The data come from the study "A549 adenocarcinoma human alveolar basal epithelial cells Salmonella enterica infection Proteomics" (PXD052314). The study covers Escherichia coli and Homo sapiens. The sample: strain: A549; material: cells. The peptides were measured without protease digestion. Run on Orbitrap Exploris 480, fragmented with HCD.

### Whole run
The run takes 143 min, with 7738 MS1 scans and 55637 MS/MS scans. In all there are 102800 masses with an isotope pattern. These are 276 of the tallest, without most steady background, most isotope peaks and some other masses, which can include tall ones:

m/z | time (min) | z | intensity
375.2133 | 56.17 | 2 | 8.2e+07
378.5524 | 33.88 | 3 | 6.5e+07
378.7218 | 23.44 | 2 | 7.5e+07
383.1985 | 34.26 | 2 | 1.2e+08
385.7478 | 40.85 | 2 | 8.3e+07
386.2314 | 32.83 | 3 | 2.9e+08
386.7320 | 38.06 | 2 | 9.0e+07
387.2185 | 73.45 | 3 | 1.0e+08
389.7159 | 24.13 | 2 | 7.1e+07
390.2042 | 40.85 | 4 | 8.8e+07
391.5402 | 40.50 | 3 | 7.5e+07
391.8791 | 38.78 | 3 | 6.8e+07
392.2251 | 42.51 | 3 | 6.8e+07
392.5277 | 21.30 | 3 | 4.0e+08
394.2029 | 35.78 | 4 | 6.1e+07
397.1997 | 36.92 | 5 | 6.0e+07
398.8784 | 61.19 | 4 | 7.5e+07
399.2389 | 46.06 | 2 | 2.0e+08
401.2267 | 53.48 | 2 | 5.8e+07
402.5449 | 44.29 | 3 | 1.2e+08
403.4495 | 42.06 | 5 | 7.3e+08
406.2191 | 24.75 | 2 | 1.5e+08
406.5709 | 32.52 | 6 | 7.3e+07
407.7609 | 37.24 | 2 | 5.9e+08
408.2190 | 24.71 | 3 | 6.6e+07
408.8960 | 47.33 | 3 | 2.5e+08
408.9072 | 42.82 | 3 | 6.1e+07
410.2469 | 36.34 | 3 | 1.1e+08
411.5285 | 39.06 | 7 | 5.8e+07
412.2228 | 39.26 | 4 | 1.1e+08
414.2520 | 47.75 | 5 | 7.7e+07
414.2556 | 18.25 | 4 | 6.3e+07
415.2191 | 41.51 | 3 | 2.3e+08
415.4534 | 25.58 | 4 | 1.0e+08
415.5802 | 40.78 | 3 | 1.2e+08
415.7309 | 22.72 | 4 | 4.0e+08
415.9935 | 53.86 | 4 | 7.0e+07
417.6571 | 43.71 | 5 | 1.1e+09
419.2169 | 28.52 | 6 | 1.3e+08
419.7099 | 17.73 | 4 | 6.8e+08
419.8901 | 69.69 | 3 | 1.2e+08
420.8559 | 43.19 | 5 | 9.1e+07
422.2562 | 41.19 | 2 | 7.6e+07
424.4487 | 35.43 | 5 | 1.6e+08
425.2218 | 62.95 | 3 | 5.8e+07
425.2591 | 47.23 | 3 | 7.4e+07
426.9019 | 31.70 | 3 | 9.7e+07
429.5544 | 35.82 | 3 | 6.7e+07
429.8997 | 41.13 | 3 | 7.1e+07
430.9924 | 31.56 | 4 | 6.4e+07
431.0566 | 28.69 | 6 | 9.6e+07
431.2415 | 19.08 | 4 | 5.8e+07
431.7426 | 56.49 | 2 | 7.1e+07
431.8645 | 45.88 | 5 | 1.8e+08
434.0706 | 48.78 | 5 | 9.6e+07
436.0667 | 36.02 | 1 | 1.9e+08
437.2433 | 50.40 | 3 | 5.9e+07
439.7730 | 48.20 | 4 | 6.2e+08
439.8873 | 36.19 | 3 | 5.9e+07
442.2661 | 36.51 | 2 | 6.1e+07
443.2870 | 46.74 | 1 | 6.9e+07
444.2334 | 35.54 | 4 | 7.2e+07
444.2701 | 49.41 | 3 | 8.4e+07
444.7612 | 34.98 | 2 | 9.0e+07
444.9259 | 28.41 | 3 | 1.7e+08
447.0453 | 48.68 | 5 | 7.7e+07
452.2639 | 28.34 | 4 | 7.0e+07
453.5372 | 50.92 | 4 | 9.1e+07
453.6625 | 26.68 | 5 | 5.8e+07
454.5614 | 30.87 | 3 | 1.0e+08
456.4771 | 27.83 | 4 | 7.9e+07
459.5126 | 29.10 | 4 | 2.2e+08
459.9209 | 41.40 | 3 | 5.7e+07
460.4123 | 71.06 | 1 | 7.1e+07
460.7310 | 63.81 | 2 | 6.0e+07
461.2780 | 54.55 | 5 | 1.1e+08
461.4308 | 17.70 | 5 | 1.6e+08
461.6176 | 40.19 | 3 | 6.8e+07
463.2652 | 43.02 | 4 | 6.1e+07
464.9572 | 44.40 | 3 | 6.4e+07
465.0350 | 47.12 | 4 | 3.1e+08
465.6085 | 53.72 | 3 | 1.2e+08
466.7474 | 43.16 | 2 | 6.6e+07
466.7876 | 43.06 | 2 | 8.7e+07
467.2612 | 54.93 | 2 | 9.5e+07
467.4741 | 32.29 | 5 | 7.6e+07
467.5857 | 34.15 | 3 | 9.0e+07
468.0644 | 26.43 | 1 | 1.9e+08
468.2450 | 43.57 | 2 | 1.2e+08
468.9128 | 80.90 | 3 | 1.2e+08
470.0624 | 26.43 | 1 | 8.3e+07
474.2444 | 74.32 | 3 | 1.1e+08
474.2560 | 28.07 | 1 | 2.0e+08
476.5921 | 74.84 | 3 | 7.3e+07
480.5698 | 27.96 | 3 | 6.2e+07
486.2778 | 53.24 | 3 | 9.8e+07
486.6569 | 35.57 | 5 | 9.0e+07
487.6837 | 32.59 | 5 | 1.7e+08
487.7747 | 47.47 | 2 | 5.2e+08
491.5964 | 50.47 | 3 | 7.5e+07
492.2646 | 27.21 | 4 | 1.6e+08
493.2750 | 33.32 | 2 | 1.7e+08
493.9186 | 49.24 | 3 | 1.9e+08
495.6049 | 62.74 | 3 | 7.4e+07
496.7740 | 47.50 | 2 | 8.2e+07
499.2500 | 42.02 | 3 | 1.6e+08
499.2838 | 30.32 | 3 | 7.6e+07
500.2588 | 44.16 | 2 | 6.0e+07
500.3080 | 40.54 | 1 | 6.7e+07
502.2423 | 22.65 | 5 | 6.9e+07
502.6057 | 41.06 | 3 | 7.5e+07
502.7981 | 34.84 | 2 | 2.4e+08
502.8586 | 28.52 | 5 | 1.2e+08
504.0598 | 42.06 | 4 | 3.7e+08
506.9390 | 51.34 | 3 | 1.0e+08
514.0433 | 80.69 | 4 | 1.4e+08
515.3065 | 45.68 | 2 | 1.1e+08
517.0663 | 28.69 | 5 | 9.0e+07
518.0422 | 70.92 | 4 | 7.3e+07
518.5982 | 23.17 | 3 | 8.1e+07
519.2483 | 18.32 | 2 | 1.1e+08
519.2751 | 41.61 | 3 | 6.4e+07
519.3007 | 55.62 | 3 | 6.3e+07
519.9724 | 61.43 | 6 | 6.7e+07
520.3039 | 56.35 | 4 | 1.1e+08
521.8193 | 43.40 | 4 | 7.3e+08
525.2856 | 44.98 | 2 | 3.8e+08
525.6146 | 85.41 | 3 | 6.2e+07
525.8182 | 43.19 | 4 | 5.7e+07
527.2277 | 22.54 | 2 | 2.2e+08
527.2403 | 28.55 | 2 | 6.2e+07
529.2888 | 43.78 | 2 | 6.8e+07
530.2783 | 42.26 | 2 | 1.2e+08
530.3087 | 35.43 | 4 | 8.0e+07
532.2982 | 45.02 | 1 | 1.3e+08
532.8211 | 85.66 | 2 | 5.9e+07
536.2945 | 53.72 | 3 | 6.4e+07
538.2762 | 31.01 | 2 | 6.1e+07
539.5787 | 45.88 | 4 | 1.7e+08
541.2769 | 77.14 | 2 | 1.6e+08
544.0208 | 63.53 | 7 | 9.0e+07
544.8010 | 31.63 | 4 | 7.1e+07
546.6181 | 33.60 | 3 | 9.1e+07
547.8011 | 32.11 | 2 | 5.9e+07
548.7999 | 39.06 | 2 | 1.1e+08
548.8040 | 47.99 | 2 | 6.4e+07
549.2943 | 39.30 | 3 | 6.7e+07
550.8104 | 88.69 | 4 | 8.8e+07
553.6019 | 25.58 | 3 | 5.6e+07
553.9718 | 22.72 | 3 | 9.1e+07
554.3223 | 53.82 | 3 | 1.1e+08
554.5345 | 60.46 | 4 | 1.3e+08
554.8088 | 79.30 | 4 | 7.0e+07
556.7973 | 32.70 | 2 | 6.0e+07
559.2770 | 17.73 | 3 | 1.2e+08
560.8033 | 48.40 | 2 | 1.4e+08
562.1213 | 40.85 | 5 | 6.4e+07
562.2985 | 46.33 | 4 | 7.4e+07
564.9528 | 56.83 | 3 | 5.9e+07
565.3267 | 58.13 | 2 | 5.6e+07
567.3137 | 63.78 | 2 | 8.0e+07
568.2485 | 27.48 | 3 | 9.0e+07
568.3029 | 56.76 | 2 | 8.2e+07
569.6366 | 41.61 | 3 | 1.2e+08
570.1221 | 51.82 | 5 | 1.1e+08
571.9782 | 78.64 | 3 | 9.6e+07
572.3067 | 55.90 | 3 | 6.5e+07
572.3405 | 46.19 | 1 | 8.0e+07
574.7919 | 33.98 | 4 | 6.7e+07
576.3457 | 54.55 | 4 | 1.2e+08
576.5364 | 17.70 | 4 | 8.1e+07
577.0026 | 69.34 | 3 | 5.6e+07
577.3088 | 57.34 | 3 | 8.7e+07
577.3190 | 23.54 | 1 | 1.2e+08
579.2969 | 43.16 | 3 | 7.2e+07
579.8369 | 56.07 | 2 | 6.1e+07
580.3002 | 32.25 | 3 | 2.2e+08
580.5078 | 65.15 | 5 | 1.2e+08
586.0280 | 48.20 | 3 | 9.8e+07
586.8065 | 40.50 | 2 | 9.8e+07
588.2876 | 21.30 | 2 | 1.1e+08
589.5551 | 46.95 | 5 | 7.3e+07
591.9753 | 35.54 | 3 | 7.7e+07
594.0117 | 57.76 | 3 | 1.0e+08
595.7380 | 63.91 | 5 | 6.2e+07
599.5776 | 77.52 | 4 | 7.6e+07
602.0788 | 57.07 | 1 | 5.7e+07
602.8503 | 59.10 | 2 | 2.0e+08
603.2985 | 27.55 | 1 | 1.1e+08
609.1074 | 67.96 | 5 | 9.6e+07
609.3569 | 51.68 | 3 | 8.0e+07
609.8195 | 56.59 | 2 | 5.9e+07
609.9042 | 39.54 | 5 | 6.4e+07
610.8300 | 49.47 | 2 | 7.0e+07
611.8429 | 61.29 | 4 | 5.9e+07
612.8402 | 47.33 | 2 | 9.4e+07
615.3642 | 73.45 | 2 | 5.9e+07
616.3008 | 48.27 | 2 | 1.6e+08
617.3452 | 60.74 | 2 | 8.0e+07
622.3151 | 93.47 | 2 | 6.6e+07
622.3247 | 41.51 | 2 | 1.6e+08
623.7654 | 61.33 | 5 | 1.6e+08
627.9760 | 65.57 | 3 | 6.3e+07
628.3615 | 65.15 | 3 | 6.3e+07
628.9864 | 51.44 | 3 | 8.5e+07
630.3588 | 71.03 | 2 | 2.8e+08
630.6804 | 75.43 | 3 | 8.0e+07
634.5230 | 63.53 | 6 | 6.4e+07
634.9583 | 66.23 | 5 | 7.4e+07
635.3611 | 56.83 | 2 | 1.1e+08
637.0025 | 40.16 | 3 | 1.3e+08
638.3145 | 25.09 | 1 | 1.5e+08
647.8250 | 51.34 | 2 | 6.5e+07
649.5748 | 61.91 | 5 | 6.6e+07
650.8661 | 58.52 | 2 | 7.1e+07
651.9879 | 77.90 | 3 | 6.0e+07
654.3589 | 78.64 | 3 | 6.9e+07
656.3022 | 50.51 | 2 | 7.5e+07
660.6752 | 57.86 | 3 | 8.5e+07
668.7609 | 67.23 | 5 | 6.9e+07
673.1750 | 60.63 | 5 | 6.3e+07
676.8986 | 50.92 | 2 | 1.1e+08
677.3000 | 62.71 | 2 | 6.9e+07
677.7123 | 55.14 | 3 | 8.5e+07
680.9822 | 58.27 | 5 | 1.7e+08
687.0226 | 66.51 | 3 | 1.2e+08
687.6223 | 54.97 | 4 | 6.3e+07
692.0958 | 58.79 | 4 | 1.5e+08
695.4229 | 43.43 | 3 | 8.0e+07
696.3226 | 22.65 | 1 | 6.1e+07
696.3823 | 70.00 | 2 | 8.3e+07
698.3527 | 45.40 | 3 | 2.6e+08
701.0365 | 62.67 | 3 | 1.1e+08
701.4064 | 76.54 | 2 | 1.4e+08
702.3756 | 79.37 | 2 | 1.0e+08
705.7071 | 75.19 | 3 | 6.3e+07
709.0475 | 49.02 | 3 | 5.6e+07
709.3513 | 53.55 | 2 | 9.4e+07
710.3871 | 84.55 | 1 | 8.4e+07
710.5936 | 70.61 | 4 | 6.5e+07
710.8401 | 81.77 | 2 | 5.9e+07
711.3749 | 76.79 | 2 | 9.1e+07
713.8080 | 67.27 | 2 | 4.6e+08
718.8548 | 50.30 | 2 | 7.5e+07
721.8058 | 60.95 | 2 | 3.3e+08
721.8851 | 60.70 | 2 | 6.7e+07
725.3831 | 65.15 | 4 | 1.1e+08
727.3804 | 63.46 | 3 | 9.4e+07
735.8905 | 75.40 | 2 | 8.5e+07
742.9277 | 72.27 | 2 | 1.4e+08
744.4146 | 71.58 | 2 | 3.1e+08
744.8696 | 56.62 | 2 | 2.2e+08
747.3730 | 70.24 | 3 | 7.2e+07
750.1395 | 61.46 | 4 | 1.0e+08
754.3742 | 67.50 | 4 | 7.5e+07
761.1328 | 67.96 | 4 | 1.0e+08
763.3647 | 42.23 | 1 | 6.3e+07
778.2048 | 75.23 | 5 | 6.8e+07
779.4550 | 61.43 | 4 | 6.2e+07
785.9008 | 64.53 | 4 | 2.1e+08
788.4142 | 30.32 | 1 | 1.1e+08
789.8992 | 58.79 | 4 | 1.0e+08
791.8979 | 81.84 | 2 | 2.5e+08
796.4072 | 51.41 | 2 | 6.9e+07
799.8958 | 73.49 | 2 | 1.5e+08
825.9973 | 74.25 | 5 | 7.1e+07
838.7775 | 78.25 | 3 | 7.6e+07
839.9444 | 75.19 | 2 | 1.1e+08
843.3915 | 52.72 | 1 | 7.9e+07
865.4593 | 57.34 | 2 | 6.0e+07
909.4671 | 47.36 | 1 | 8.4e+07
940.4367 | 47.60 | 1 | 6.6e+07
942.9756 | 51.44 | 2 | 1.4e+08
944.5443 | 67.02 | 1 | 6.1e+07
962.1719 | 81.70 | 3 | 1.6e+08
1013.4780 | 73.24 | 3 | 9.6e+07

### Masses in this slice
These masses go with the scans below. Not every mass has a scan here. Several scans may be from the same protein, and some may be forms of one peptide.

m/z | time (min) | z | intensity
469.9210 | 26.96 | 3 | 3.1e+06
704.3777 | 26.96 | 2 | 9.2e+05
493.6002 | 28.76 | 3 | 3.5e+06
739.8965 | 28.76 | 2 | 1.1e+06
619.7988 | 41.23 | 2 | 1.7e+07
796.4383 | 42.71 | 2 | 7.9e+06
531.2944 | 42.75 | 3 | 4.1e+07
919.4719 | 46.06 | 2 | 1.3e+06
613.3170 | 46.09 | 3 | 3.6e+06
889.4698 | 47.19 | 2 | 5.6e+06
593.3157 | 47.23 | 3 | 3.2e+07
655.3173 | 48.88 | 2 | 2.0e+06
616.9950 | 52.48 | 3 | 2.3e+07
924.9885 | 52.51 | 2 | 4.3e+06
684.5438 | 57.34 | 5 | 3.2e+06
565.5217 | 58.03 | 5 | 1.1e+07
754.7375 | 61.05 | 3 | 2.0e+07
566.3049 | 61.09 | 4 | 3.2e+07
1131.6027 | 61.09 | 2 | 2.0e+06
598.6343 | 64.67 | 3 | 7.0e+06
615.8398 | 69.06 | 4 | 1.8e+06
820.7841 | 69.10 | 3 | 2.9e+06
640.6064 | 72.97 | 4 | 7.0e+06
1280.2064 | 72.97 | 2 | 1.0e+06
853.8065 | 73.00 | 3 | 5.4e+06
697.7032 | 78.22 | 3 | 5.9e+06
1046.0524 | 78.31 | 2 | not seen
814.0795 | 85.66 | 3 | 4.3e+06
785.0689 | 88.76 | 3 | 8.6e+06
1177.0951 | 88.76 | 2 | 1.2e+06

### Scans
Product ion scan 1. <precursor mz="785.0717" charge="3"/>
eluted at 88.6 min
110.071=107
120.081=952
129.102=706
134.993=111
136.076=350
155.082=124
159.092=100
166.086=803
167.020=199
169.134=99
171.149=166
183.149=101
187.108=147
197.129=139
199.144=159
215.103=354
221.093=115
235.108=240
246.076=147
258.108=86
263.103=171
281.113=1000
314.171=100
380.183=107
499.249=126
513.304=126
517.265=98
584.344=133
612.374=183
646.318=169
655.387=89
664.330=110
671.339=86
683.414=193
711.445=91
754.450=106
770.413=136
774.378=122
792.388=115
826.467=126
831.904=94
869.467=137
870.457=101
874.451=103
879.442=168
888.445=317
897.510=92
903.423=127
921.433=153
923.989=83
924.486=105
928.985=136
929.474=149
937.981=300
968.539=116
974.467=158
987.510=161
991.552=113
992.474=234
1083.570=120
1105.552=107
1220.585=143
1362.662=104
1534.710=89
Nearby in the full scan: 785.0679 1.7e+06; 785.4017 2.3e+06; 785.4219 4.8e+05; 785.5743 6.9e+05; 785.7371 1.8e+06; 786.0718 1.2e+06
Peak identities:
281.11 y2+
120.08 F immonium
166.09 y1+
215.10 b4-NH3++
888.45 b17++
937.98 b18++
992.47 b9+
263.10 y2-H2O+
646.32 b12++
879.44 b17-H2O++
171.15 int. VV-CO
987.51 b19++
199.14 int. VV
974.47 b9-H2O+
921.43 b8+
929.47 b18-NH3++
1220.59 b11+
928.99 b18-H2O++
903.42 b8-H2O+
499.25 b5-H2O+
774.38 b7-H2O+
792.39 b7+
991.55 y9+
664.33 b6+
1105.55 b10+
380.18 y3+
1362.66 b13+
314.17 int. EAL
517.27 b5+
831.90 b16++
1534.71 b15+
258.11 int. QE
First choice: ESKTAFQEALDAAGDKLVVVDF (0.99)

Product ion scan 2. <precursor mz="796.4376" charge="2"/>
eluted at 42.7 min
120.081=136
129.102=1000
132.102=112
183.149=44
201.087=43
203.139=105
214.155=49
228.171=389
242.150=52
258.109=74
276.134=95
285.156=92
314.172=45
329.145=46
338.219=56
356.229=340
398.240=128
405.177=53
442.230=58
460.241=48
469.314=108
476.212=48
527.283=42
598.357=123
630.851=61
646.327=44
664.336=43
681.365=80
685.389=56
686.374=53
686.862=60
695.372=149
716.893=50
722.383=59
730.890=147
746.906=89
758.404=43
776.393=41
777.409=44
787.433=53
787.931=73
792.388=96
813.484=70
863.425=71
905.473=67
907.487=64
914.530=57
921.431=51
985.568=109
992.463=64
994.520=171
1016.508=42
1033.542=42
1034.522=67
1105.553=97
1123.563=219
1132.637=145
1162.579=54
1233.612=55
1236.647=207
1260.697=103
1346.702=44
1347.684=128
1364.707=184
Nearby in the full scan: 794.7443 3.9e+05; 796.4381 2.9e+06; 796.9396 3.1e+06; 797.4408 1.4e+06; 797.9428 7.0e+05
Peak identities:
228.17 b2+
356.23 b3+
1123.56 y10+
1236.65 y11+
1364.71 y12+
994.52 y9+
695.37 b12++
730.89 b13++
1132.64 b10+
120.08 F immonium
1347.68 y12-NH3+
398.24 b7-H2O++
598.36 b5+
132.10 y1+
985.57 b9+
469.31 b4+
203.14 y2+
1260.70 b11+
1105.55 y10-H2O+
276.13 int. FQ
746.91 y13++
258.11 int. QE
787.93 precursor-NH3++
813.48 b7+
907.49 y8+
630.85 b11++
686.86 b12-NH3++
722.38 b13-NH3++
442.23 y4-H2O+
914.53 b8+
685.39 b6+
338.22 b3-H2O+
686.37 b12-H2O++
787.43 precursor-H2O++
405.18 int. FQE
242.15 int. QI
214.16 int. QI-CO
460.24 y4+
476.21 int. AFQE
329.15 int. QEA
314.17 y3-H2O+
1346.70 y12-H2O+
201.09 int. EA
First choice: VKQIESKTAFQEAL (0.99)

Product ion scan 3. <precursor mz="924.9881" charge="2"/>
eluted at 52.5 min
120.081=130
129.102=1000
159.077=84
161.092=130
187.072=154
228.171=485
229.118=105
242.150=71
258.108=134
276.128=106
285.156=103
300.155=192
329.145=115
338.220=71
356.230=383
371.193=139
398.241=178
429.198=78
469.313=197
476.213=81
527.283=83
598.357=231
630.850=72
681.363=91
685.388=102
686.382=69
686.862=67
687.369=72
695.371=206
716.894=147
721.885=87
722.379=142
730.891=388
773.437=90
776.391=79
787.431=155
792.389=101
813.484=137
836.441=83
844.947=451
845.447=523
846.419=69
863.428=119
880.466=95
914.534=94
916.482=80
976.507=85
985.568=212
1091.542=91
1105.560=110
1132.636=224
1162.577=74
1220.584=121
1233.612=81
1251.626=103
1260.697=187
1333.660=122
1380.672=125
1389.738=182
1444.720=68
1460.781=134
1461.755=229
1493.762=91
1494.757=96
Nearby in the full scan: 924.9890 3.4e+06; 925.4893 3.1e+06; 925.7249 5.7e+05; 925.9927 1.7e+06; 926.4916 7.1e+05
Against scan 2, this peptide measures about 257.10 Da heavier. Recurring here: that scan's b7+, b8+, b9+, b10+, b11+, b11++, b12++ and b13++. Moved by the same mass: that scan's y9+ to 1251.63 (y12+ here), y10+ to 1380.67 (y13+ here), y11+ to 1493.76 (y14+ here).
Peak identities:
845.45 b15++ isotope
228.17 b2+
844.95 b15++
730.89 b13++
356.23 b3+
598.36 b5+
1132.64 b10+
985.57 b9+
695.37 b12++
469.31 b4+
300.16 int. ALD
1260.70 b11+
1389.74 b12+
787.43 b14++
187.07 int. DA
722.38 b13-NH3++
371.19 y4-H2O+
813.48 b7+
1460.78 b13+
258.11 y3-H2O+
161.09 y2+
120.08 F immonium
1380.67 y13+
329.15 int. QEA
229.12 int. LD
1251.63 y12+
685.39 b6+
1494.76 y14+ isotope
880.47 b16++
914.53 b8+
1493.76 y14+
721.89 b13-H2O++
159.08 int. DA-CO
836.44 b15-NH3++
476.21 int. AFQE
1233.61 y12-H2O+
916.48 precursor-NH3++
429.20 int. EALD
630.85 b11++
687.37 b12-NH3++ isotope
242.15 int. QI
338.22 b3-H2O+
686.86 b12-NH3++
First choice: VKQIESKTAFQEALDAA (0.99)

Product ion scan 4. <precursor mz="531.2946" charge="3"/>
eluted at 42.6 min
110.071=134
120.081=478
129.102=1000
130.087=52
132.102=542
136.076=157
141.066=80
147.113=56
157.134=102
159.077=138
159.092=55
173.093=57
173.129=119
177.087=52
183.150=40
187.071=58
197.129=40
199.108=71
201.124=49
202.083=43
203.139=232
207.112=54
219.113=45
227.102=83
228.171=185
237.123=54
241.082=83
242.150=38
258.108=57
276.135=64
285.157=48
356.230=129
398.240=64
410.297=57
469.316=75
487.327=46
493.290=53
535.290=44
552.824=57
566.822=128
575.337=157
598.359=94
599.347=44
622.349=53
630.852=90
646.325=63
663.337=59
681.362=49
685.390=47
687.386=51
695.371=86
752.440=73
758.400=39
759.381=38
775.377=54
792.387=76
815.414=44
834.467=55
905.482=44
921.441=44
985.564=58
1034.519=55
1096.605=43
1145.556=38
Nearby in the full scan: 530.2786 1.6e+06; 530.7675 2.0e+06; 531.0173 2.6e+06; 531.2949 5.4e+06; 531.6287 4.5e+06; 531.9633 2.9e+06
The same neutral mass as scan 2, at another charge and at about the same time. Recurring here: scan 2's b4+, b5+, b6+, b9+, b11++, b12++, y1+ and y2+.
Peak identities:
132.10 y1+
120.08 F immonium
203.14 y2+
228.17 b2+
356.23 b3+
566.82 b10++
598.36 b5+
630.85 b11++
695.37 b12++
469.32 b4+
398.24 b7-H2O++
985.56 b9+
493.29 b9++
685.39 b6+
First choice: VKQIESKTAFQEAL (0.99)

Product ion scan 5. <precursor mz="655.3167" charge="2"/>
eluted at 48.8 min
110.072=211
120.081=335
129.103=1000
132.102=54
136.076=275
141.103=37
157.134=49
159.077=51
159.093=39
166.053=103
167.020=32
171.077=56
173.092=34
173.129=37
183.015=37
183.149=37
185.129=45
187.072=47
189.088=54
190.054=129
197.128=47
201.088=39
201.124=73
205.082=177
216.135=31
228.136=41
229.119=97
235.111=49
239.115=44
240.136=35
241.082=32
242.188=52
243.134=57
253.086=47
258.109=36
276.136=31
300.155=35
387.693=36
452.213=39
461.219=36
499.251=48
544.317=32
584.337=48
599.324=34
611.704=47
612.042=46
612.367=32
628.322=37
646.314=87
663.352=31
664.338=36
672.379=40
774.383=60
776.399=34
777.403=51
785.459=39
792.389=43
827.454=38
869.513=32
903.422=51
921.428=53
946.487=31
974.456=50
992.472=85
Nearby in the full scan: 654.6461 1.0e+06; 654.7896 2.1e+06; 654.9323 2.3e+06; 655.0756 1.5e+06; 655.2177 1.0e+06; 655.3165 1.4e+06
Relative to scan 1, the neutral mass is about 1043.57 Da lighter. Shared peaks include scan 1's b6+, b7+, b8+ and b9+.
Peak identities:
120.08 F immonium
205.08 y2+
646.31 y6+
992.47 b9+
774.38 b7-H2O+
189.09 a2+
921.43 b8+
903.42 b8-H2O+
974.46 b9-H2O+
499.25 b5-H2O+
187.07 y2-H2O+
792.39 b7+
452.21 b8-H2O++
387.69 b7-H2O++
664.34 b6+
461.22 b8++
300.16 y3-H2O+
First choice: ESKTAFQEALDA (0.90)

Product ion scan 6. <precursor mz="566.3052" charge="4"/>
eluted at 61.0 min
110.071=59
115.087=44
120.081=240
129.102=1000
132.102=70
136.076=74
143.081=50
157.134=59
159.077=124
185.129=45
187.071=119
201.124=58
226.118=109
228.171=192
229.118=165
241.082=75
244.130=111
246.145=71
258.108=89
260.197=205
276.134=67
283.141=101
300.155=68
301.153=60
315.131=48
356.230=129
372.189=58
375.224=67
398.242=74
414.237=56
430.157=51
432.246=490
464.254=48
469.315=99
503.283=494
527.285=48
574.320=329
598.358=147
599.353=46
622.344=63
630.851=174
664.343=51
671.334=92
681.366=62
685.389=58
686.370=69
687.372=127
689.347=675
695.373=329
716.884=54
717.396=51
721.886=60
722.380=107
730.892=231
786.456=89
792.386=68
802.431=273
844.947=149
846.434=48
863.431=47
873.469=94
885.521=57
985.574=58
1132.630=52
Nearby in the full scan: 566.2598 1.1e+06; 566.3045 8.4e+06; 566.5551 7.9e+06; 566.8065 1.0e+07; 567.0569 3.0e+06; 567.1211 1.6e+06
Against scan 3, this peptide measures about 413.23 Da heavier. Recurring here: scan 3's b5+, b6+, b9+, b10+, b11++, b12++, b13++ and b15++. Moved by the same mass: that scan's y2+ to 574.32 (y6+ here).
Peak identities:
689.35 y7+
503.28 y5+
432.25 y4+
574.32 y6+
695.37 b12++
802.43 y8+
120.08 F immonium
730.89 b13++
260.20 y2+
228.17 b2+
630.85 b11++
229.12 int. LD
844.95 b15++
598.36 b5+
356.23 b3+
159.08 int. DA-CO
187.07 int. DA
244.13 int. DK
722.38 b13-NH3++
469.32 b4+
873.47 y9+
671.33 y7-H2O+
258.11 int. QE
398.24 b7-H2O++
132.10 y1+
686.37 b12-H2O++
300.16 int. ALD
276.13 int. FQ
375.22 y3+
622.34 b11-NH3++
721.89 b13-H2O++
301.15 int. GDK
157.13 int. AL-CO
201.12 int. LD-CO
372.19 int. AGDK
685.39 b6+
985.57 b9+
414.24 y4-H2O+
1132.63 b10+
143.08 int. AA
315.13 int. DAAG
185.13 int. AL
115.09 int. AA-CO
First choice: VKQIESKTAFQEALDAAGDKL (0.98)

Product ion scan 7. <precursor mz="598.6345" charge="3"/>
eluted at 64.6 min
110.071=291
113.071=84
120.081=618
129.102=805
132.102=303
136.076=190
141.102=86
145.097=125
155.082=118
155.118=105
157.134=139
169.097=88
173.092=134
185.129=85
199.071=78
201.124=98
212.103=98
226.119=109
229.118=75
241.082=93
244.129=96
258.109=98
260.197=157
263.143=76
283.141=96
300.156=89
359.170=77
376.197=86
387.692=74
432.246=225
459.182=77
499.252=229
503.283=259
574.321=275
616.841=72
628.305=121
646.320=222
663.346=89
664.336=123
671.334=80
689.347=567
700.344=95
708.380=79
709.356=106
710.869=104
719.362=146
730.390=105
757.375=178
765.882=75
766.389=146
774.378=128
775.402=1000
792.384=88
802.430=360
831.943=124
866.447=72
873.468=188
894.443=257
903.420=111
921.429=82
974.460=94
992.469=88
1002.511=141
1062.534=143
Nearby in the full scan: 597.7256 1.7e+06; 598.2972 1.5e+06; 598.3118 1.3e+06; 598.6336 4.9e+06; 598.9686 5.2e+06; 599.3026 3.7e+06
Relative to scan 6, this peptide measures about 468.31 Da lighter. Recurring here: scan 6's y1+, y2+, y4+, y5+, y6+, y7+, y8+ and y9+. Shifted by that mass: that scan's b10+ to 664.34 (b6+ here).
Peak identities:
120.08 F immonium
689.35 y7+
802.43 y8+
132.10 y1+
574.32 y6+
503.28 y5+
499.25 b5-H2O+
432.25 y4+
873.47 y9+
260.20 y2+
1002.51 y10+
157.13 int. AL-CO
173.09 b3++
774.38 b7-H2O+
664.34 b6+
903.42 b8-H2O+
201.12 int. LD-CO
258.11 int. QE
244.13 int. DK
974.46 b9-H2O+
300.16 int. ALD
792.38 b7+
992.47 b9+
185.13 int. AL
921.43 b8+
671.33 y7-H2O+
199.07 b2-H2O+
229.12 int. LD
387.69 b7-H2O++
First choice: ESKTAFQEALDAAGDKL (0.99)

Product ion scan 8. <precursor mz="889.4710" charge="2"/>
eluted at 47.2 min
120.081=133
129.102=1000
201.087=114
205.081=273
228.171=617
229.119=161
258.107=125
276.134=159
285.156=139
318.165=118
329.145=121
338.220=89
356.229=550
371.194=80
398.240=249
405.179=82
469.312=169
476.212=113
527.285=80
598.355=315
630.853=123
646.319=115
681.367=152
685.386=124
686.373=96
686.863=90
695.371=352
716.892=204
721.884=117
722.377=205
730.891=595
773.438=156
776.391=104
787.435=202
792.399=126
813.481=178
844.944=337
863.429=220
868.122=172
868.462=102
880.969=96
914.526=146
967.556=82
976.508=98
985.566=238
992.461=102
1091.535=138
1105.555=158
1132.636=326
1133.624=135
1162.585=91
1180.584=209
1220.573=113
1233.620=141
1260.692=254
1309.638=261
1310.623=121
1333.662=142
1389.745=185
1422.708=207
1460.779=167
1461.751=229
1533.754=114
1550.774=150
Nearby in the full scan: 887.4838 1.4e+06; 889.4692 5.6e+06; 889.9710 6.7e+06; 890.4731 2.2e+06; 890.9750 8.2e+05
Compared with scan 3, the neutral mass is about 71.03 Da lighter. The peaks in common include that scan's b11+, b11++, b12+, b12++, b13+, b13++, b14++ and b15++. Shifted by that mass: scan 3's y12+ to 1180.58 (y11+ here), y14+ to 1422.71 (y13+ here).
Peak identities:
228.17 b2+
730.89 b13++
356.23 b3+
695.37 b12++
844.94 b15++
1132.64 b10+
598.36 b5+
205.08 y2+
1260.69 b11+
985.57 b9+
1180.58 y11+
1422.71 y13+
722.38 b13-NH3++
787.44 b14++
1389.75 b12+
813.48 b7+
469.31 b4+
1460.78 b13+
229.12 int. LD
276.13 int. FQ
1550.77 y14+
914.53 b8+
120.08 F immonium
258.11 int. QE
685.39 b6+
630.85 b11++
329.15 int. QEA
318.17 y3+
721.88 b13-H2O++
1533.75 y14-NH3+
201.09 int. EA
476.21 int. AFQE
686.37 b12-H2O++
686.86 b12-NH3++
338.22 b3-H2O+
405.18 int. FQE
967.56 b9-H2O+
371.19 y4-H2O+
First choice: VKQIESKTAFQEALDA (0.99)

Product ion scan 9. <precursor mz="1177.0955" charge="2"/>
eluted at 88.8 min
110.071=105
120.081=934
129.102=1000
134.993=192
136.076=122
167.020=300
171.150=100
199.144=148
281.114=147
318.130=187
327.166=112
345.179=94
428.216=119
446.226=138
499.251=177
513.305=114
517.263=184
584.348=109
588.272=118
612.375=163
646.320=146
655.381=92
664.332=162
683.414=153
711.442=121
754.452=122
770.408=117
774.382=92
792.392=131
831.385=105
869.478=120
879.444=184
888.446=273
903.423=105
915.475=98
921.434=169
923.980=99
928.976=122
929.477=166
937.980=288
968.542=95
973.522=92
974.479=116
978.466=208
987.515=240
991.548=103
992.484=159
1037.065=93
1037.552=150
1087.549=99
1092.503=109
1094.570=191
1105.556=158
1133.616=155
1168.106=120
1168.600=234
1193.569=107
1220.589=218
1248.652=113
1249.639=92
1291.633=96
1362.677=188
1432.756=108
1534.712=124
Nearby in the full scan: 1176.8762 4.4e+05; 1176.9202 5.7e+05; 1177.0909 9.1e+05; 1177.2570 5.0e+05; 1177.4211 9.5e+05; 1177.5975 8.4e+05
Same neutral mass as scan 1, in a different charge state and at about the same time. Recurring here: scan 1's b11+, b12++, b15+, b17++, b18++, b19++, y2+ and y9+.
Peak identities:
120.08 F immonium
937.98 b18++
888.45 b17++
987.52 b19++
1168.60 precursor-NH3++
1220.59 b11+
1094.57 b21++
879.44 b17-H2O++
517.26 b5+
499.25 b5-H2O+
921.43 b8+
929.48 b18-NH3++
664.33 b6+
1105.56 b10+
1133.62 y11+
199.14 int. VV
281.11 y2+
646.32 b12++
446.23 b4+
792.39 b7+
1534.71 b15+
928.98 b18-H2O++
1168.11 precursor-H2O++
428.22 b4-H2O+
1248.65 y12+
327.17 b3-H2O+
903.42 b8-H2O+
991.55 y9+
171.15 int. VV-CO
1087.55 b10-H2O+
1291.63 b12+
345.18 b3+
774.38 b7-H2O+
First choice: ESKTAFQEALDAAGDKLVVVDF (0.99)

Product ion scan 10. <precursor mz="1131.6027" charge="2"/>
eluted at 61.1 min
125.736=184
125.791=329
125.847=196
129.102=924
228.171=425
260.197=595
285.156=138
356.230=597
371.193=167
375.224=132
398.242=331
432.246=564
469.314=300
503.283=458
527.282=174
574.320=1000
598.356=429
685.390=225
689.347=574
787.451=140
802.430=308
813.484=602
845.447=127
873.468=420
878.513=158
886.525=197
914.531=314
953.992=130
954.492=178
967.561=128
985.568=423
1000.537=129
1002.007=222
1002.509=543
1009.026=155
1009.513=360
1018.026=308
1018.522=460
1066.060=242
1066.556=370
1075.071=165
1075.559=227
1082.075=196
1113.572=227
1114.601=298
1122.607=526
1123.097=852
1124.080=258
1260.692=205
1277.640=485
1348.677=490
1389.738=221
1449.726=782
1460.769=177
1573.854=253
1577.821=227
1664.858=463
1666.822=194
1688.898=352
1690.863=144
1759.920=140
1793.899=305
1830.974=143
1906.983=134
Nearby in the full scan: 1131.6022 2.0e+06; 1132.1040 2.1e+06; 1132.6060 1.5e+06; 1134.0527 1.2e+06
Same neutral mass as scan 6, at another charge and at about the same time. Shared peaks include that scan's y2+, y3+, y4+, y5+, y6+, y7+, y8+ and y9+.
Peak identities:
574.32 y6+
1123.10 precursor-NH3++
1449.73 y14+
813.48 b7+
356.23 b3+
260.20 y2+
689.35 y7+
432.25 y4+
1002.51 y10+
1122.61 precursor-H2O++
1348.68 y13+
1277.64 y12+
1664.86 y16+
1018.52 y19++ isotope
503.28 y5+
598.36 b5+
228.17 b2+
985.57 b9+
873.47 y9+
1066.56 b20++ isotope
1009.51 y19-NH3++
1688.90 b15+
914.53 b8+
802.43 y8+
1018.03 y19++
1793.90 y17+
469.31 b4+
1573.85 b14+
1066.06 b20++
1577.82 y15+
685.39 b6+
1002.01 b19++
1389.74 b12+
1260.69 b11+
1082.08 y20++
954.49 y18++ isotope
1460.77 b13+
371.19 int. QIE
1009.03 y19-H2O++
1830.97 b17+
1759.92 b16+
1906.98 y18+
375.22 y3+
953.99 y18++
967.56 b9-H2O+
First choice: VKQIESKTAFQEALDAAGDKL (0.99)

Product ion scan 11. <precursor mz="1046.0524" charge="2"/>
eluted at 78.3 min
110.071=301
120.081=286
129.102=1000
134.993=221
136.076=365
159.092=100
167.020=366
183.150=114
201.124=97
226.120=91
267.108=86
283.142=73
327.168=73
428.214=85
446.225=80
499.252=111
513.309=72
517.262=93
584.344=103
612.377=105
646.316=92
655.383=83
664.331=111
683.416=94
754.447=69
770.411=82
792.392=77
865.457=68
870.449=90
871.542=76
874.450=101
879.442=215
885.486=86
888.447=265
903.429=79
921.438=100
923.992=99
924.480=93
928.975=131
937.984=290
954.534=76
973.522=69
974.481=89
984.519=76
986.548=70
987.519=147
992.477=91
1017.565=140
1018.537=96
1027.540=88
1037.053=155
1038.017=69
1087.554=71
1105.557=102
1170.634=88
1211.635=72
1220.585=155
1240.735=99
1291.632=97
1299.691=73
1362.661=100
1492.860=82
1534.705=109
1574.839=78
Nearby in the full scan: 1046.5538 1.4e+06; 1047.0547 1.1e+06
Against scan 9, this peptide measures about 262.09 Da lighter. The peaks in common include that scan's b10+, b11+, b12+, b12++, b15+, b17++, b18++ and b19++. Moved by the same mass: scan 9's y11+ to 871.54 (y9+ here), y12+ to 986.55 (y10+ here).
Peak identities:
937.98 b18++
120.08 F immonium
888.45 b17++
879.44 b17-H2O++
1220.59 b11+
1037.05 precursor-H2O++
987.52 b19++
928.98 b18-H2O++
664.33 b6+
499.25 b5-H2O+
1534.71 b15+
1105.56 b10+
921.44 b8+
1362.66 b13+
1291.63 b12+
517.26 b5+
646.32 b12++
992.48 b9+
428.21 b4-H2O+
446.23 b4+
903.43 b8-H2O+
1574.84 y15+
792.39 b7+
871.54 y9+
327.17 b3-H2O+
1087.55 b10-H2O+
986.55 y10+
865.46 y17-NH3++
First choice: ESKTAFQEALDAAGDKLVVV (0.99)

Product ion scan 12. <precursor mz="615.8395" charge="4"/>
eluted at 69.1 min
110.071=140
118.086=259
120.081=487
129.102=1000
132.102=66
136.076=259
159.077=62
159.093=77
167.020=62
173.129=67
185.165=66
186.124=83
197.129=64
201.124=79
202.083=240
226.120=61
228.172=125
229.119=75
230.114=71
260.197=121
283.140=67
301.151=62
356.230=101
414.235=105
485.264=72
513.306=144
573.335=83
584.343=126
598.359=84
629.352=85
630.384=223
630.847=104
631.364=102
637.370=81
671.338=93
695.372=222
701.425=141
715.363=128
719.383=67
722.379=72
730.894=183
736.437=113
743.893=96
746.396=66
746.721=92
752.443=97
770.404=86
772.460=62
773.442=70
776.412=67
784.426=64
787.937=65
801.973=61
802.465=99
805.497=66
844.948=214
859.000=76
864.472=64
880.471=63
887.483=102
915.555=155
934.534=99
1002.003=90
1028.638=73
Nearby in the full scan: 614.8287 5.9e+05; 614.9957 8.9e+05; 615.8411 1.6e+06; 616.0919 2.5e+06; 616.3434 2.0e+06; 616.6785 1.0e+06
Relative to scan 6, this peptide measures about 198.14 Da heavier. Shared peaks include that scan's b2+, b3+, b5+, b11++, b12++, b13++ and b15++. Shifted by that mass: that scan's y4+ to 630.38 (y6+ here), y5+ to 701.43 (y7+ here), y6+ to 772.46 (y8+ here), y7+ to 887.48 (y9+ here).
Peak identities:
120.08 F immonium
118.09 y1+
630.38 y6+
695.37 b12++
844.95 b15++
730.89 b13++
701.43 y7+
228.17 b2+
414.24 int. GDKL
630.85 b11++
887.48 y9+
356.23 b3+
1002.00 b19++
598.36 b5+
722.38 b13-NH3++
880.47 b16++
301.15 int. GDK
772.46 y8+
First choice: VKQIESKTAFQEALDAAGDKLVV (0.99)

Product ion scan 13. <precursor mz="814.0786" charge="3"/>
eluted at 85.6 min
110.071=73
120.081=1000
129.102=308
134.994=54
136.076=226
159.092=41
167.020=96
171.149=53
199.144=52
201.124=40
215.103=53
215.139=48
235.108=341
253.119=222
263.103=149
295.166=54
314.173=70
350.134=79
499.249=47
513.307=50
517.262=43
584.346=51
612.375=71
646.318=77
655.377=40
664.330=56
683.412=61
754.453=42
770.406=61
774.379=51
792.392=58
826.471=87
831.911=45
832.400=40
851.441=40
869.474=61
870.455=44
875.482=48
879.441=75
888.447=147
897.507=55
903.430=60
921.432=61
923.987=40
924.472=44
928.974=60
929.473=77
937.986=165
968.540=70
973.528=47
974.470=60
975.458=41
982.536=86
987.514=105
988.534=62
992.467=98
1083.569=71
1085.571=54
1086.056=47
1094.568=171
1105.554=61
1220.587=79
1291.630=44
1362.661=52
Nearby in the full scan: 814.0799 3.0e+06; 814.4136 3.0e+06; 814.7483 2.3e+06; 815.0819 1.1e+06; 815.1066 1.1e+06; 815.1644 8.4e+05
Relative to scan 1, the neutral mass is about 87.02 Da heavier. The peaks in common include scan 1's b10+, b11+, b12++, b13+, b16++, b17++, b18++ and b19++.
Peak identities:
120.08 F immonium
235.11 y2-H2O+
253.12 y2+
1094.57 b21++
937.99 b18++
263.10 int. DF
888.45 b17++
987.51 b19++
992.47 b9+
1220.59 b11+
350.13 y3-H2O+
929.47 b18-NH3++
646.32 b12++
879.44 b17-H2O++
314.17 int. EAL
921.43 b8+
1105.55 b10+
928.97 b18-H2O++
974.47 b9-H2O+
903.43 b8-H2O+
792.39 b7+
664.33 b6+
1085.57 b21-H2O++
215.10 b4-NH3++
171.15 int. VV-CO
199.14 int. VV
1362.66 b13+
774.38 b7-H2O+
499.25 b5-H2O+
1086.06 b21-NH3++
831.91 b16++
1291.63 b12+
517.26 b5+
975.46 b9-NH3+
First choice: ESKTAFQEALDAAGDKLVVVDFS (0.99)

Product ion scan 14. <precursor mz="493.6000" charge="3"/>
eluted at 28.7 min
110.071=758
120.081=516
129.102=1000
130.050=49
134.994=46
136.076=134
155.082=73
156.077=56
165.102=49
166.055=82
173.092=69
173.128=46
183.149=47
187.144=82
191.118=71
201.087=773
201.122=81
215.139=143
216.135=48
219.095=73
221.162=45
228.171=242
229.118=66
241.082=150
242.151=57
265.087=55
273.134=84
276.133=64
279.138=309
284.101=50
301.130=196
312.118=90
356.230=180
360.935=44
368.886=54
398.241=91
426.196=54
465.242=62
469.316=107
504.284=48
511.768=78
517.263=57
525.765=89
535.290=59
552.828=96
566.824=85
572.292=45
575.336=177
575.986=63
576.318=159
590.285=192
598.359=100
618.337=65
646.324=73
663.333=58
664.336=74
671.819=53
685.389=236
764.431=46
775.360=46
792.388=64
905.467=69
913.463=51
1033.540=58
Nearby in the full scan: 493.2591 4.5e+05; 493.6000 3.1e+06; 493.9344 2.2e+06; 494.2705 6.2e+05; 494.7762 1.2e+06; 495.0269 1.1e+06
Relative to scan 2, the neutral mass is about 113.08 Da lighter. Recurring here: scan 2's b2+, b3+, b4+, b5+ and b6+.
Peak identities:
201.09 y2-H2O+
120.08 F immonium
228.17 b2+
685.39 b6+
356.23 b3+
469.32 b4+
598.36 b5+
398.24 b7-H2O++
566.82 b10++
219.10 y2+
First choice: VKQIESKTAFQEA (0.99)

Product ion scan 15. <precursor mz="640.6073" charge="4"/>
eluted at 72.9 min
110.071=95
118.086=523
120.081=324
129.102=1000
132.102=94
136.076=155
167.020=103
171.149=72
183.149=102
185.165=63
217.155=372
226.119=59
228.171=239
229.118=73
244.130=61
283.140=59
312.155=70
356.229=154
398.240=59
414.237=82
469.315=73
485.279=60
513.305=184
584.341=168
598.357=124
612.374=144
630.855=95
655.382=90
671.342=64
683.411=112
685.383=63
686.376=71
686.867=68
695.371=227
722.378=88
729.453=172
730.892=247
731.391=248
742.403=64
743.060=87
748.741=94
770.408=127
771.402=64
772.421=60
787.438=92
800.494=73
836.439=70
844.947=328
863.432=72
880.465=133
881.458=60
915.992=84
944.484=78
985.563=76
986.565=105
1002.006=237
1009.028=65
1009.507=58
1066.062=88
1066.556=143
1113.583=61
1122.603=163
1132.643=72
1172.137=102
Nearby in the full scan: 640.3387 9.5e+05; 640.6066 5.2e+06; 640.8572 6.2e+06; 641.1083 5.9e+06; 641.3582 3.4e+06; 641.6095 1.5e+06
Against scan 12, this peptide measures about 99.07 Da heavier. The peaks in common include scan 12's b5+, b11++, b12++, b13++, b15++, b16++, b19++ and y1+. Shifted by that mass: scan 12's y6+ to 729.45 (y7+ here), y7+ to 800.49 (y8+ here), y9+ to 986.57 (y10+ here).
Peak identities:
118.09 y1+
217.16 y2+
844.95 b15++
120.08 F immonium
731.39 b13++ isotope
730.89 b13++
228.17 b2+
1002.01 b19++
695.37 b12++
729.45 y7+
1122.60 b21++
356.23 b3+
1066.56 b20++ isotope
880.47 b16++
598.36 b5+
986.57 y10+
1172.14 b22++
630.86 b11++
748.74 b21+++
787.44 b14++
722.38 b13-NH3++
1066.06 b20++
915.99 b17++
414.24 int. GDKL
944.48 b18++
985.56 b9+
800.49 y8+
469.32 b4+
229.12 int. LD
1132.64 b10+
686.38 b12-H2O++
836.44 b15-NH3++
686.87 b12-NH3++
685.38 b6+
244.13 int. DK
1113.58 b21-H2O++
398.24 b7-H2O++
First choice: VKQIESKTAFQEALDAAGDKLVVV (0.98)

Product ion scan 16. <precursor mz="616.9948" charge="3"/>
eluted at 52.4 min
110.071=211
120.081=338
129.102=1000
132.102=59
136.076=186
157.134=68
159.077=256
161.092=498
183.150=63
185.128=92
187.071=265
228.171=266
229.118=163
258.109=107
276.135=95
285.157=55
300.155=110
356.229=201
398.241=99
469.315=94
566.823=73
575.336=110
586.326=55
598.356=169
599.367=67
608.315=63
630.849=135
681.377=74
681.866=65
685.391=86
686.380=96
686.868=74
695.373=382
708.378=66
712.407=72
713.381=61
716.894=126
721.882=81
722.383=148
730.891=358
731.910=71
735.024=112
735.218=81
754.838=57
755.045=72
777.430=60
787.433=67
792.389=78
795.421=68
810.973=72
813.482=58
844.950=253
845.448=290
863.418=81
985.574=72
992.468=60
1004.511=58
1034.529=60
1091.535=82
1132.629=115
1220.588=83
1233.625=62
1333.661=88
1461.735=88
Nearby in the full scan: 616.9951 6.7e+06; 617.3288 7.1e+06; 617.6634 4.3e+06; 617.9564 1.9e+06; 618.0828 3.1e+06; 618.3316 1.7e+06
Same neutral mass as scan 3, in a different charge state and at about the same time. Shared peaks include scan 3's b9+, b10+, b11++, b12++, b13++, b14++, b15++ and y2+.
Peak identities:
161.09 y2+
695.37 b12++
730.89 b13++
120.08 F immonium
845.45 b15++ isotope
228.17 b2+
187.07 int. DA
159.08 int. DA-CO
844.95 b15++
356.23 b3+
598.36 b5+
229.12 int. LD
722.38 b13-NH3++
630.85 b11++
1132.63 b10+
300.16 int. ALD
258.11 y3-H2O+
398.24 b7-H2O++
276.14 int. FQ
469.32 b4+
185.13 int. AL
685.39 b6+
721.88 b13-H2O++
566.82 b10++
985.57 b9+
157.13 int. AL-CO
787.43 b14++
813.48 b7+
First choice: VKQIESKTAFQEALDAA (0.99)

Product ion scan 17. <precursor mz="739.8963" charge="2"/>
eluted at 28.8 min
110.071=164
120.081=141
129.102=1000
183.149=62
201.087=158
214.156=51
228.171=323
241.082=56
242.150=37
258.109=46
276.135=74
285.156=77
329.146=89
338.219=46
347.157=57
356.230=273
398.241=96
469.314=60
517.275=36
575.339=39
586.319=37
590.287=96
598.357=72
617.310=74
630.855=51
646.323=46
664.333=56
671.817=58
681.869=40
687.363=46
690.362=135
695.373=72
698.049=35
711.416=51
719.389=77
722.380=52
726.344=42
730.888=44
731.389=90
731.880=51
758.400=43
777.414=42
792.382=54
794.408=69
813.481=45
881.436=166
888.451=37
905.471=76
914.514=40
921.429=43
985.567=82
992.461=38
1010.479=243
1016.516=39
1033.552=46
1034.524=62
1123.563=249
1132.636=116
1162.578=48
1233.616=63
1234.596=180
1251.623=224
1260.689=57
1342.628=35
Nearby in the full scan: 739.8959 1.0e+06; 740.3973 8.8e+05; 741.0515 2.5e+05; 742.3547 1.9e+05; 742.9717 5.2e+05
Same neutral mass as scan 14, in a different charge state and at about the same time. The peaks in common include that scan's b2+, b3+, b4+ and b5+.
Peak identities:
228.17 b2+
356.23 b3+
1123.56 y10+
1010.48 y9+
1251.62 y11+
1234.60 y11-NH3+
881.44 y8+
201.09 y2-H2O+
120.08 F immonium
690.36 y12++
1132.64 b10+
398.24 b7-H2O++
731.39 precursor-NH3++
329.15 y3-H2O+
985.57 b9+
276.14 int. FQ
617.31 y11-H2O++
598.36 b5+
695.37 b12++
794.41 y7+
1233.62 y11-H2O+
469.31 b4+
1260.69 b11+
347.16 y3+
630.86 b11++
214.16 int. QI-CO
258.11 int. QE
338.22 b3-H2O+
813.48 b7+
730.89 precursor-H2O++
992.46 y9-H2O+
242.15 int. QI
First choice: VKQIESKTAFQEA (0.99)

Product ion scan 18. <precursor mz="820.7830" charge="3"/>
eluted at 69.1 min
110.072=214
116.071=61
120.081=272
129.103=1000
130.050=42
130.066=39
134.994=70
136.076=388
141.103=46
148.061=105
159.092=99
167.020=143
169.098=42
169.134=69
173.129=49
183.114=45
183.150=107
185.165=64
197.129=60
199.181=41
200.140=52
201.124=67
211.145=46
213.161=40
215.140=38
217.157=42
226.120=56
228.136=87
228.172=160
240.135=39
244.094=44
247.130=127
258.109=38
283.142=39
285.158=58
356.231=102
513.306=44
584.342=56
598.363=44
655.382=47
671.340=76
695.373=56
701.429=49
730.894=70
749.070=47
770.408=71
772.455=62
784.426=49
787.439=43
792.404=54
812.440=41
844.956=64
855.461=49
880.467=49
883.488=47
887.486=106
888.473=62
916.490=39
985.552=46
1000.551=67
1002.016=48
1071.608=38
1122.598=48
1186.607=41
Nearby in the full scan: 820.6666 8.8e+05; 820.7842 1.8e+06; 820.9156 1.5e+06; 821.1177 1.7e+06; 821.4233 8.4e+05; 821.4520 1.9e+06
Same neutral mass as scan 12, in a different charge state and at about the same time. The peaks in common include scan 12's b12++, b13++, b15++, b16++, b19++, y7+, y8+ and y9+.
Peak identities:
120.08 F immonium
228.17 b2+
887.49 y9+
356.23 b3+
730.89 b13++
1000.55 y10+
844.96 b15++
888.47 y17++
772.46 y8+
695.37 b12++
880.47 b16++
701.43 y7+
1122.60 b21++
1002.02 b19++
985.55 b9+
211.15 b2-NH3+
244.09 int. AGD
598.36 b5+
787.44 b14++
217.16 y2+
1071.61 y11+
258.11 int. DAA
First choice: VKQIESKTAFQEALDAAGDKLVV (0.99)

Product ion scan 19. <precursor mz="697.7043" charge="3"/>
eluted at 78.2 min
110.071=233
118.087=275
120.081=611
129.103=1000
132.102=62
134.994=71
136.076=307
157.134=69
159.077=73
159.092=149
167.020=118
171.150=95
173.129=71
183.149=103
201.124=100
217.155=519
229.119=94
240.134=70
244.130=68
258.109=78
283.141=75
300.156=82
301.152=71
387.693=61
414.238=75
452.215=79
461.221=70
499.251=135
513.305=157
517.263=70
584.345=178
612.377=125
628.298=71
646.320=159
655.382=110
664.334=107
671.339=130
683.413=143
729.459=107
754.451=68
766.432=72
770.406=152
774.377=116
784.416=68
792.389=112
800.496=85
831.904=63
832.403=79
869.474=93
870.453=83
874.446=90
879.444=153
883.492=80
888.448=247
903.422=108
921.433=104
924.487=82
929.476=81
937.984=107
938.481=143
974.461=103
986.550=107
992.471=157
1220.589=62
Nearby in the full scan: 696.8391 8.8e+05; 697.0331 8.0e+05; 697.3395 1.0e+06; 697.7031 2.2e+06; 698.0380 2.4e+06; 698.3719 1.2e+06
The same neutral mass as scan 11, in a different charge state and at about the same time. Shared peaks include scan 11's b7+, b8+, b9+, b11+, b12++, b17++, b18++ and y10+.
Peak identities:
120.08 F immonium
217.16 y2+
118.09 y1+
888.45 b17++
646.32 b12++
992.47 b9+
879.44 b17-H2O++
938.48 b18++ isotope
499.25 b5-H2O+
774.38 b7-H2O+
792.39 b7+
903.42 b8-H2O+
729.46 y7+
664.33 b6+
937.98 b18++
986.55 y10+
921.43 b8+
974.46 b9-H2O+
201.12 int. LD-CO
229.12 int. LD
800.50 y8+
300.16 int. ALD
929.48 b18-NH3++
832.40 b16++ isotope
452.22 b8-H2O++
258.11 int. QE
414.24 int. GDKL
301.15 int. GDK
517.26 b5+
461.22 b8++
244.13 int. DK
831.90 b16++
1220.59 b11+
387.69 b7-H2O++
First choice: ESKTAFQEALDAAGDKLVVV (0.99)

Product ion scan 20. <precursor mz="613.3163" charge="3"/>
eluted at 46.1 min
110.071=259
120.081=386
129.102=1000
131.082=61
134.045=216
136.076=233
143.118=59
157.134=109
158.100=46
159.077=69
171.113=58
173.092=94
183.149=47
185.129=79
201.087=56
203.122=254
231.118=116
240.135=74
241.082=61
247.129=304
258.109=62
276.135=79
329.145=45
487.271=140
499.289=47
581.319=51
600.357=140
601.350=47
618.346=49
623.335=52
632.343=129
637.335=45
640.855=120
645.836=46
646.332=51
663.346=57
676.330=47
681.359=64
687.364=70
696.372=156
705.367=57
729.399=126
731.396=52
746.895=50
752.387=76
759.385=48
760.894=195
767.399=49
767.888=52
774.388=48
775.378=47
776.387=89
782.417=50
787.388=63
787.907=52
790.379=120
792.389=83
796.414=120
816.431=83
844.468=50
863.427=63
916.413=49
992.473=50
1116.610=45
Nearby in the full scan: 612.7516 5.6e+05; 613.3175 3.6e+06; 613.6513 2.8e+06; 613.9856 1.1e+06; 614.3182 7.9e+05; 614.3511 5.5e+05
Peak identities:
120.08 F immonium
247.13 y2+
203.12 a2+
134.05 y1+
760.89 b13++
696.37 b12++
600.36 b5+
487.27 b4+
632.34 b11++
729.40 b6+
796.41 b14++
231.12 b2+
816.43 b7+
752.39 b13-NH3++
687.36 b12-H2O++
623.34 b11-H2O++
499.29 int. KQIE
329.15 int. QEA
1116.61 b10+
First choice: MVKQIESKTAFQEALD (0.99)

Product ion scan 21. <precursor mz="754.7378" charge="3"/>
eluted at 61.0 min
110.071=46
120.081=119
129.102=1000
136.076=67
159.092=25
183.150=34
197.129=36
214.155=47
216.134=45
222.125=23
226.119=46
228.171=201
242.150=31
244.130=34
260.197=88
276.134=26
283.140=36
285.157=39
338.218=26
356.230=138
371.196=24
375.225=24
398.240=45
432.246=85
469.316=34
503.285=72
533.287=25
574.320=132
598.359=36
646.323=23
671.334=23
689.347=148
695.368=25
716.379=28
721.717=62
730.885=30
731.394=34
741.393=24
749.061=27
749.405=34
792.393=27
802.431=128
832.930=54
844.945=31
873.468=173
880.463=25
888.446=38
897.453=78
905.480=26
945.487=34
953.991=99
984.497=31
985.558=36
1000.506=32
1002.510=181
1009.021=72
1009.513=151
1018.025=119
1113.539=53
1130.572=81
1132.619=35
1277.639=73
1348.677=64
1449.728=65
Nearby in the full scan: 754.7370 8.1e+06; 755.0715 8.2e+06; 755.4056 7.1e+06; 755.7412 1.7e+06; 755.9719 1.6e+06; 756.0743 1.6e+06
Same neutral mass as scan 6, at another charge and at about the same time. Recurring here: scan 6's y2+, y3+, y4+, y5+, y6+, y7+, y8+ and y9+.
Peak identities:
228.17 b2+
1002.51 y10+
873.47 y9+
1009.51 y19-NH3++
689.35 y7+
356.23 b3+
574.32 y6+
802.43 y8+
120.08 F immonium
1018.03 y19++
953.99 y18++
260.20 y2+
432.25 y4+
1130.57 y11+
897.45 y17++
1277.64 y12+
1009.02 y19-H2O++
503.29 y5+
1449.73 y14+
1348.68 y13+
721.72 y20+++
832.93 y16++
1113.54 y11-NH3+
214.16 int. QI-CO
216.13 int. SK
398.24 b7-H2O++
888.45 y17-H2O++
598.36 b5+
985.56 b9+
945.49 y18-NH3++
244.13 int. DK
469.32 b4+
984.50 y10-H2O+
242.15 int. QI
844.95 b15++
730.89 b13++
749.06 precursor-NH3+++
276.13 int. FQ
338.22 b3-H2O+
695.37 b12++
880.46 b16++
375.23 y3+
671.33 y7-H2O+
First choice: VKQIESKTAFQEALDAAGDKL (0.99)

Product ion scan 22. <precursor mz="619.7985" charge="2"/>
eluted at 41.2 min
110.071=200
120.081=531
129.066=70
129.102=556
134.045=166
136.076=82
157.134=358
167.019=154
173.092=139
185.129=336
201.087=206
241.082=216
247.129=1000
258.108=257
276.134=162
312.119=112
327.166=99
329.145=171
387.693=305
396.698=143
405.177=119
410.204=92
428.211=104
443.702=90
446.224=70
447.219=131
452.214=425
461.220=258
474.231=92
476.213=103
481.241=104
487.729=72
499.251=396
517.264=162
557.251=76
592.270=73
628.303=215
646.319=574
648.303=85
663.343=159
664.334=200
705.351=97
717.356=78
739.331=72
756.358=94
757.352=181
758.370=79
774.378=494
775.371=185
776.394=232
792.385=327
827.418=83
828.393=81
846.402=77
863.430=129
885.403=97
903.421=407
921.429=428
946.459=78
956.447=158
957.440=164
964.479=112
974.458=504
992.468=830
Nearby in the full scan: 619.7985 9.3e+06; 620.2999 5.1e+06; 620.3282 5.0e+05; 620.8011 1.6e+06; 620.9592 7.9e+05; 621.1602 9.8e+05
Compared with scan 5, the neutral mass is about 71.04 Da lighter. The peaks in common include that scan's b6+, b7+, b8+, b8++ and b9+. Moved by the same mass: that scan's y2+ to 134.05 (y1+ here).
Peak identities:
247.13 y2+
992.47 b9+
646.32 b6-H2O+
120.08 F immonium
974.46 b9-H2O+
774.38 b7-H2O+
921.43 b8+
452.21 b8-H2O++
903.42 b8-H2O+
499.25 b5-H2O+
157.13 int. AL-CO
185.13 int. AL
792.39 b7+
387.69 b7-H2O++
461.22 b8++
258.11 int. QE
201.09 int. EA
664.33 b6+
329.15 int. QEA
134.05 y1+
517.26 b5+
276.13 int. FQ
396.70 b7++
173.09 int. TA
405.18 int. FQE
964.48 a9+
428.21 b4-H2O+
476.21 int. AFQE
327.17 b3-H2O+
557.25 y5-H2O+
487.73 b9-H2O++
446.22 b4+
First choice: ESKTAFQEALD (0.99)

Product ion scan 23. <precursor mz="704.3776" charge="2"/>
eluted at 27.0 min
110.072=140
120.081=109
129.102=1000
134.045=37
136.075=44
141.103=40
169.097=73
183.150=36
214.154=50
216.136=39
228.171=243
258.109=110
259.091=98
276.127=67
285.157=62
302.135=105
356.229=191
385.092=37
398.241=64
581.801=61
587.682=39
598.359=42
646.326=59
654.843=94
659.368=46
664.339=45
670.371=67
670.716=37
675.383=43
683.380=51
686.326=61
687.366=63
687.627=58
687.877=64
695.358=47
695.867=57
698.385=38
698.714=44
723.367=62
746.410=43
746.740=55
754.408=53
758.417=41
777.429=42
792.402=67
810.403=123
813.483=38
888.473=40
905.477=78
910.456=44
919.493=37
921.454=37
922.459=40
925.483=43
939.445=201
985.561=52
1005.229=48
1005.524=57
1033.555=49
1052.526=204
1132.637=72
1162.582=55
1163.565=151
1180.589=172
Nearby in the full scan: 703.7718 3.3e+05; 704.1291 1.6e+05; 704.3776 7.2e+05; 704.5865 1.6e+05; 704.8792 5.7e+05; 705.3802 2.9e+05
Compared with scan 17, the neutral mass is about 71.04 Da lighter. Recurring here: that scan's b2+, b3+, b5+, b7+, b9+ and b10+. Moved by the same mass: scan 17's y7+ to 723.37 (y6+ here), y8+ to 810.40 (y7+ here), y9+ to 939.45 (y8+ here), y10+ to 1052.53 (y9+ here), y11+ to 1180.59 (y10+ here).
Peak identities:
228.17 b2+
1052.53 y9+
939.45 y8+
356.23 b3+
1180.59 y10+
1163.57 y10-NH3+
810.40 y7+
258.11 y2-H2O+
120.08 F immonium
259.09 y2-NH3+
654.84 y11++
1132.64 b10+
398.24 b7-H2O++
723.37 y6+
646.33 y11-NH3++
695.87 precursor-NH3++
1162.58 y10-H2O+
985.56 b9+
598.36 b5+
216.14 int. SK
813.48 b7+
First choice: VKQIESKTAFQE (0.99)

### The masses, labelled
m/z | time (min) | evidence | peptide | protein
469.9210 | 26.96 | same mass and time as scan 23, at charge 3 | VKQIESKTAFQE | TXN
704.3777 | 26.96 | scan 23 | VKQIESKTAFQE | TXN
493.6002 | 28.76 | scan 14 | VKQIESKTAFQEA | TXN
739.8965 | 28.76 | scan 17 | VKQIESKTAFQEA | TXN
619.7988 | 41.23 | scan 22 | ESKTAFQEALD | TXN
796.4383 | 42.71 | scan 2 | VKQIESKTAFQEAL | TXN
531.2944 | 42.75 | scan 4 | VKQIESKTAFQEAL | TXN
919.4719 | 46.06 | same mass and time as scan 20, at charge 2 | MVKQIESKTAFQEALD | TXN
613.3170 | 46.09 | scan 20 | MVKQIESKTAFQEALD | TXN
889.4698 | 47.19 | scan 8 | VKQIESKTAFQEALDA | TXN
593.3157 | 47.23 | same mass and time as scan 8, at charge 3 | VKQIESKTAFQEALDA | TXN
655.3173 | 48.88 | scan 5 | ESKTAFQEALDA | TXN
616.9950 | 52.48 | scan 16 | VKQIESKTAFQEALDAA | TXN
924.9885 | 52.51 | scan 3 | VKQIESKTAFQEALDAA | TXN
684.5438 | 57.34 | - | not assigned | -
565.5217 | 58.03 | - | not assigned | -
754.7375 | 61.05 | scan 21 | VKQIESKTAFQEALDAAGDKL | TXN
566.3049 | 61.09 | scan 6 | VKQIESKTAFQEALDAAGDKL | TXN
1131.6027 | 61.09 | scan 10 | VKQIESKTAFQEALDAAGDKL | TXN
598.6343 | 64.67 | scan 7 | ESKTAFQEALDAAGDKL | TXN
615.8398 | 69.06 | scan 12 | VKQIESKTAFQEALDAAGDKLVV | TXN
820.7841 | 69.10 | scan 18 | VKQIESKTAFQEALDAAGDKLVV | TXN
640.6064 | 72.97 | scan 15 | VKQIESKTAFQEALDAAGDKLVVV | TXN
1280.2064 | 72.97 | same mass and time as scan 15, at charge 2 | VKQIESKTAFQEALDAAGDKLVVV | TXN
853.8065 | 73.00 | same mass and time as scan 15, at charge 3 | VKQIESKTAFQEALDAAGDKLVVV | TXN
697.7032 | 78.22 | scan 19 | ESKTAFQEALDAAGDKLVVV | TXN
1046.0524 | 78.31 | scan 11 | ESKTAFQEALDAAGDKLVVV | TXN
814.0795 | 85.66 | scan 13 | ESKTAFQEALDAAGDKLVVVDFS | TXN
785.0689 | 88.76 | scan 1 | ESKTAFQEALDAAGDKLVVVDF | TXN
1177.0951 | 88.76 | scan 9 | ESKTAFQEALDAAGDKLVVVDF | TXN

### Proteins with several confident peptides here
- Scans 1, 2, 3, 4, 5, 6, 7, 8, 9, 10, 11, 12, 13, 14, 15, 16, 17, 18, 19, 20, 21, 22 and 23: 15 peptides of Thioredoxin (TXN, P10599). These scans cover residues 1-28 of its 105 residues.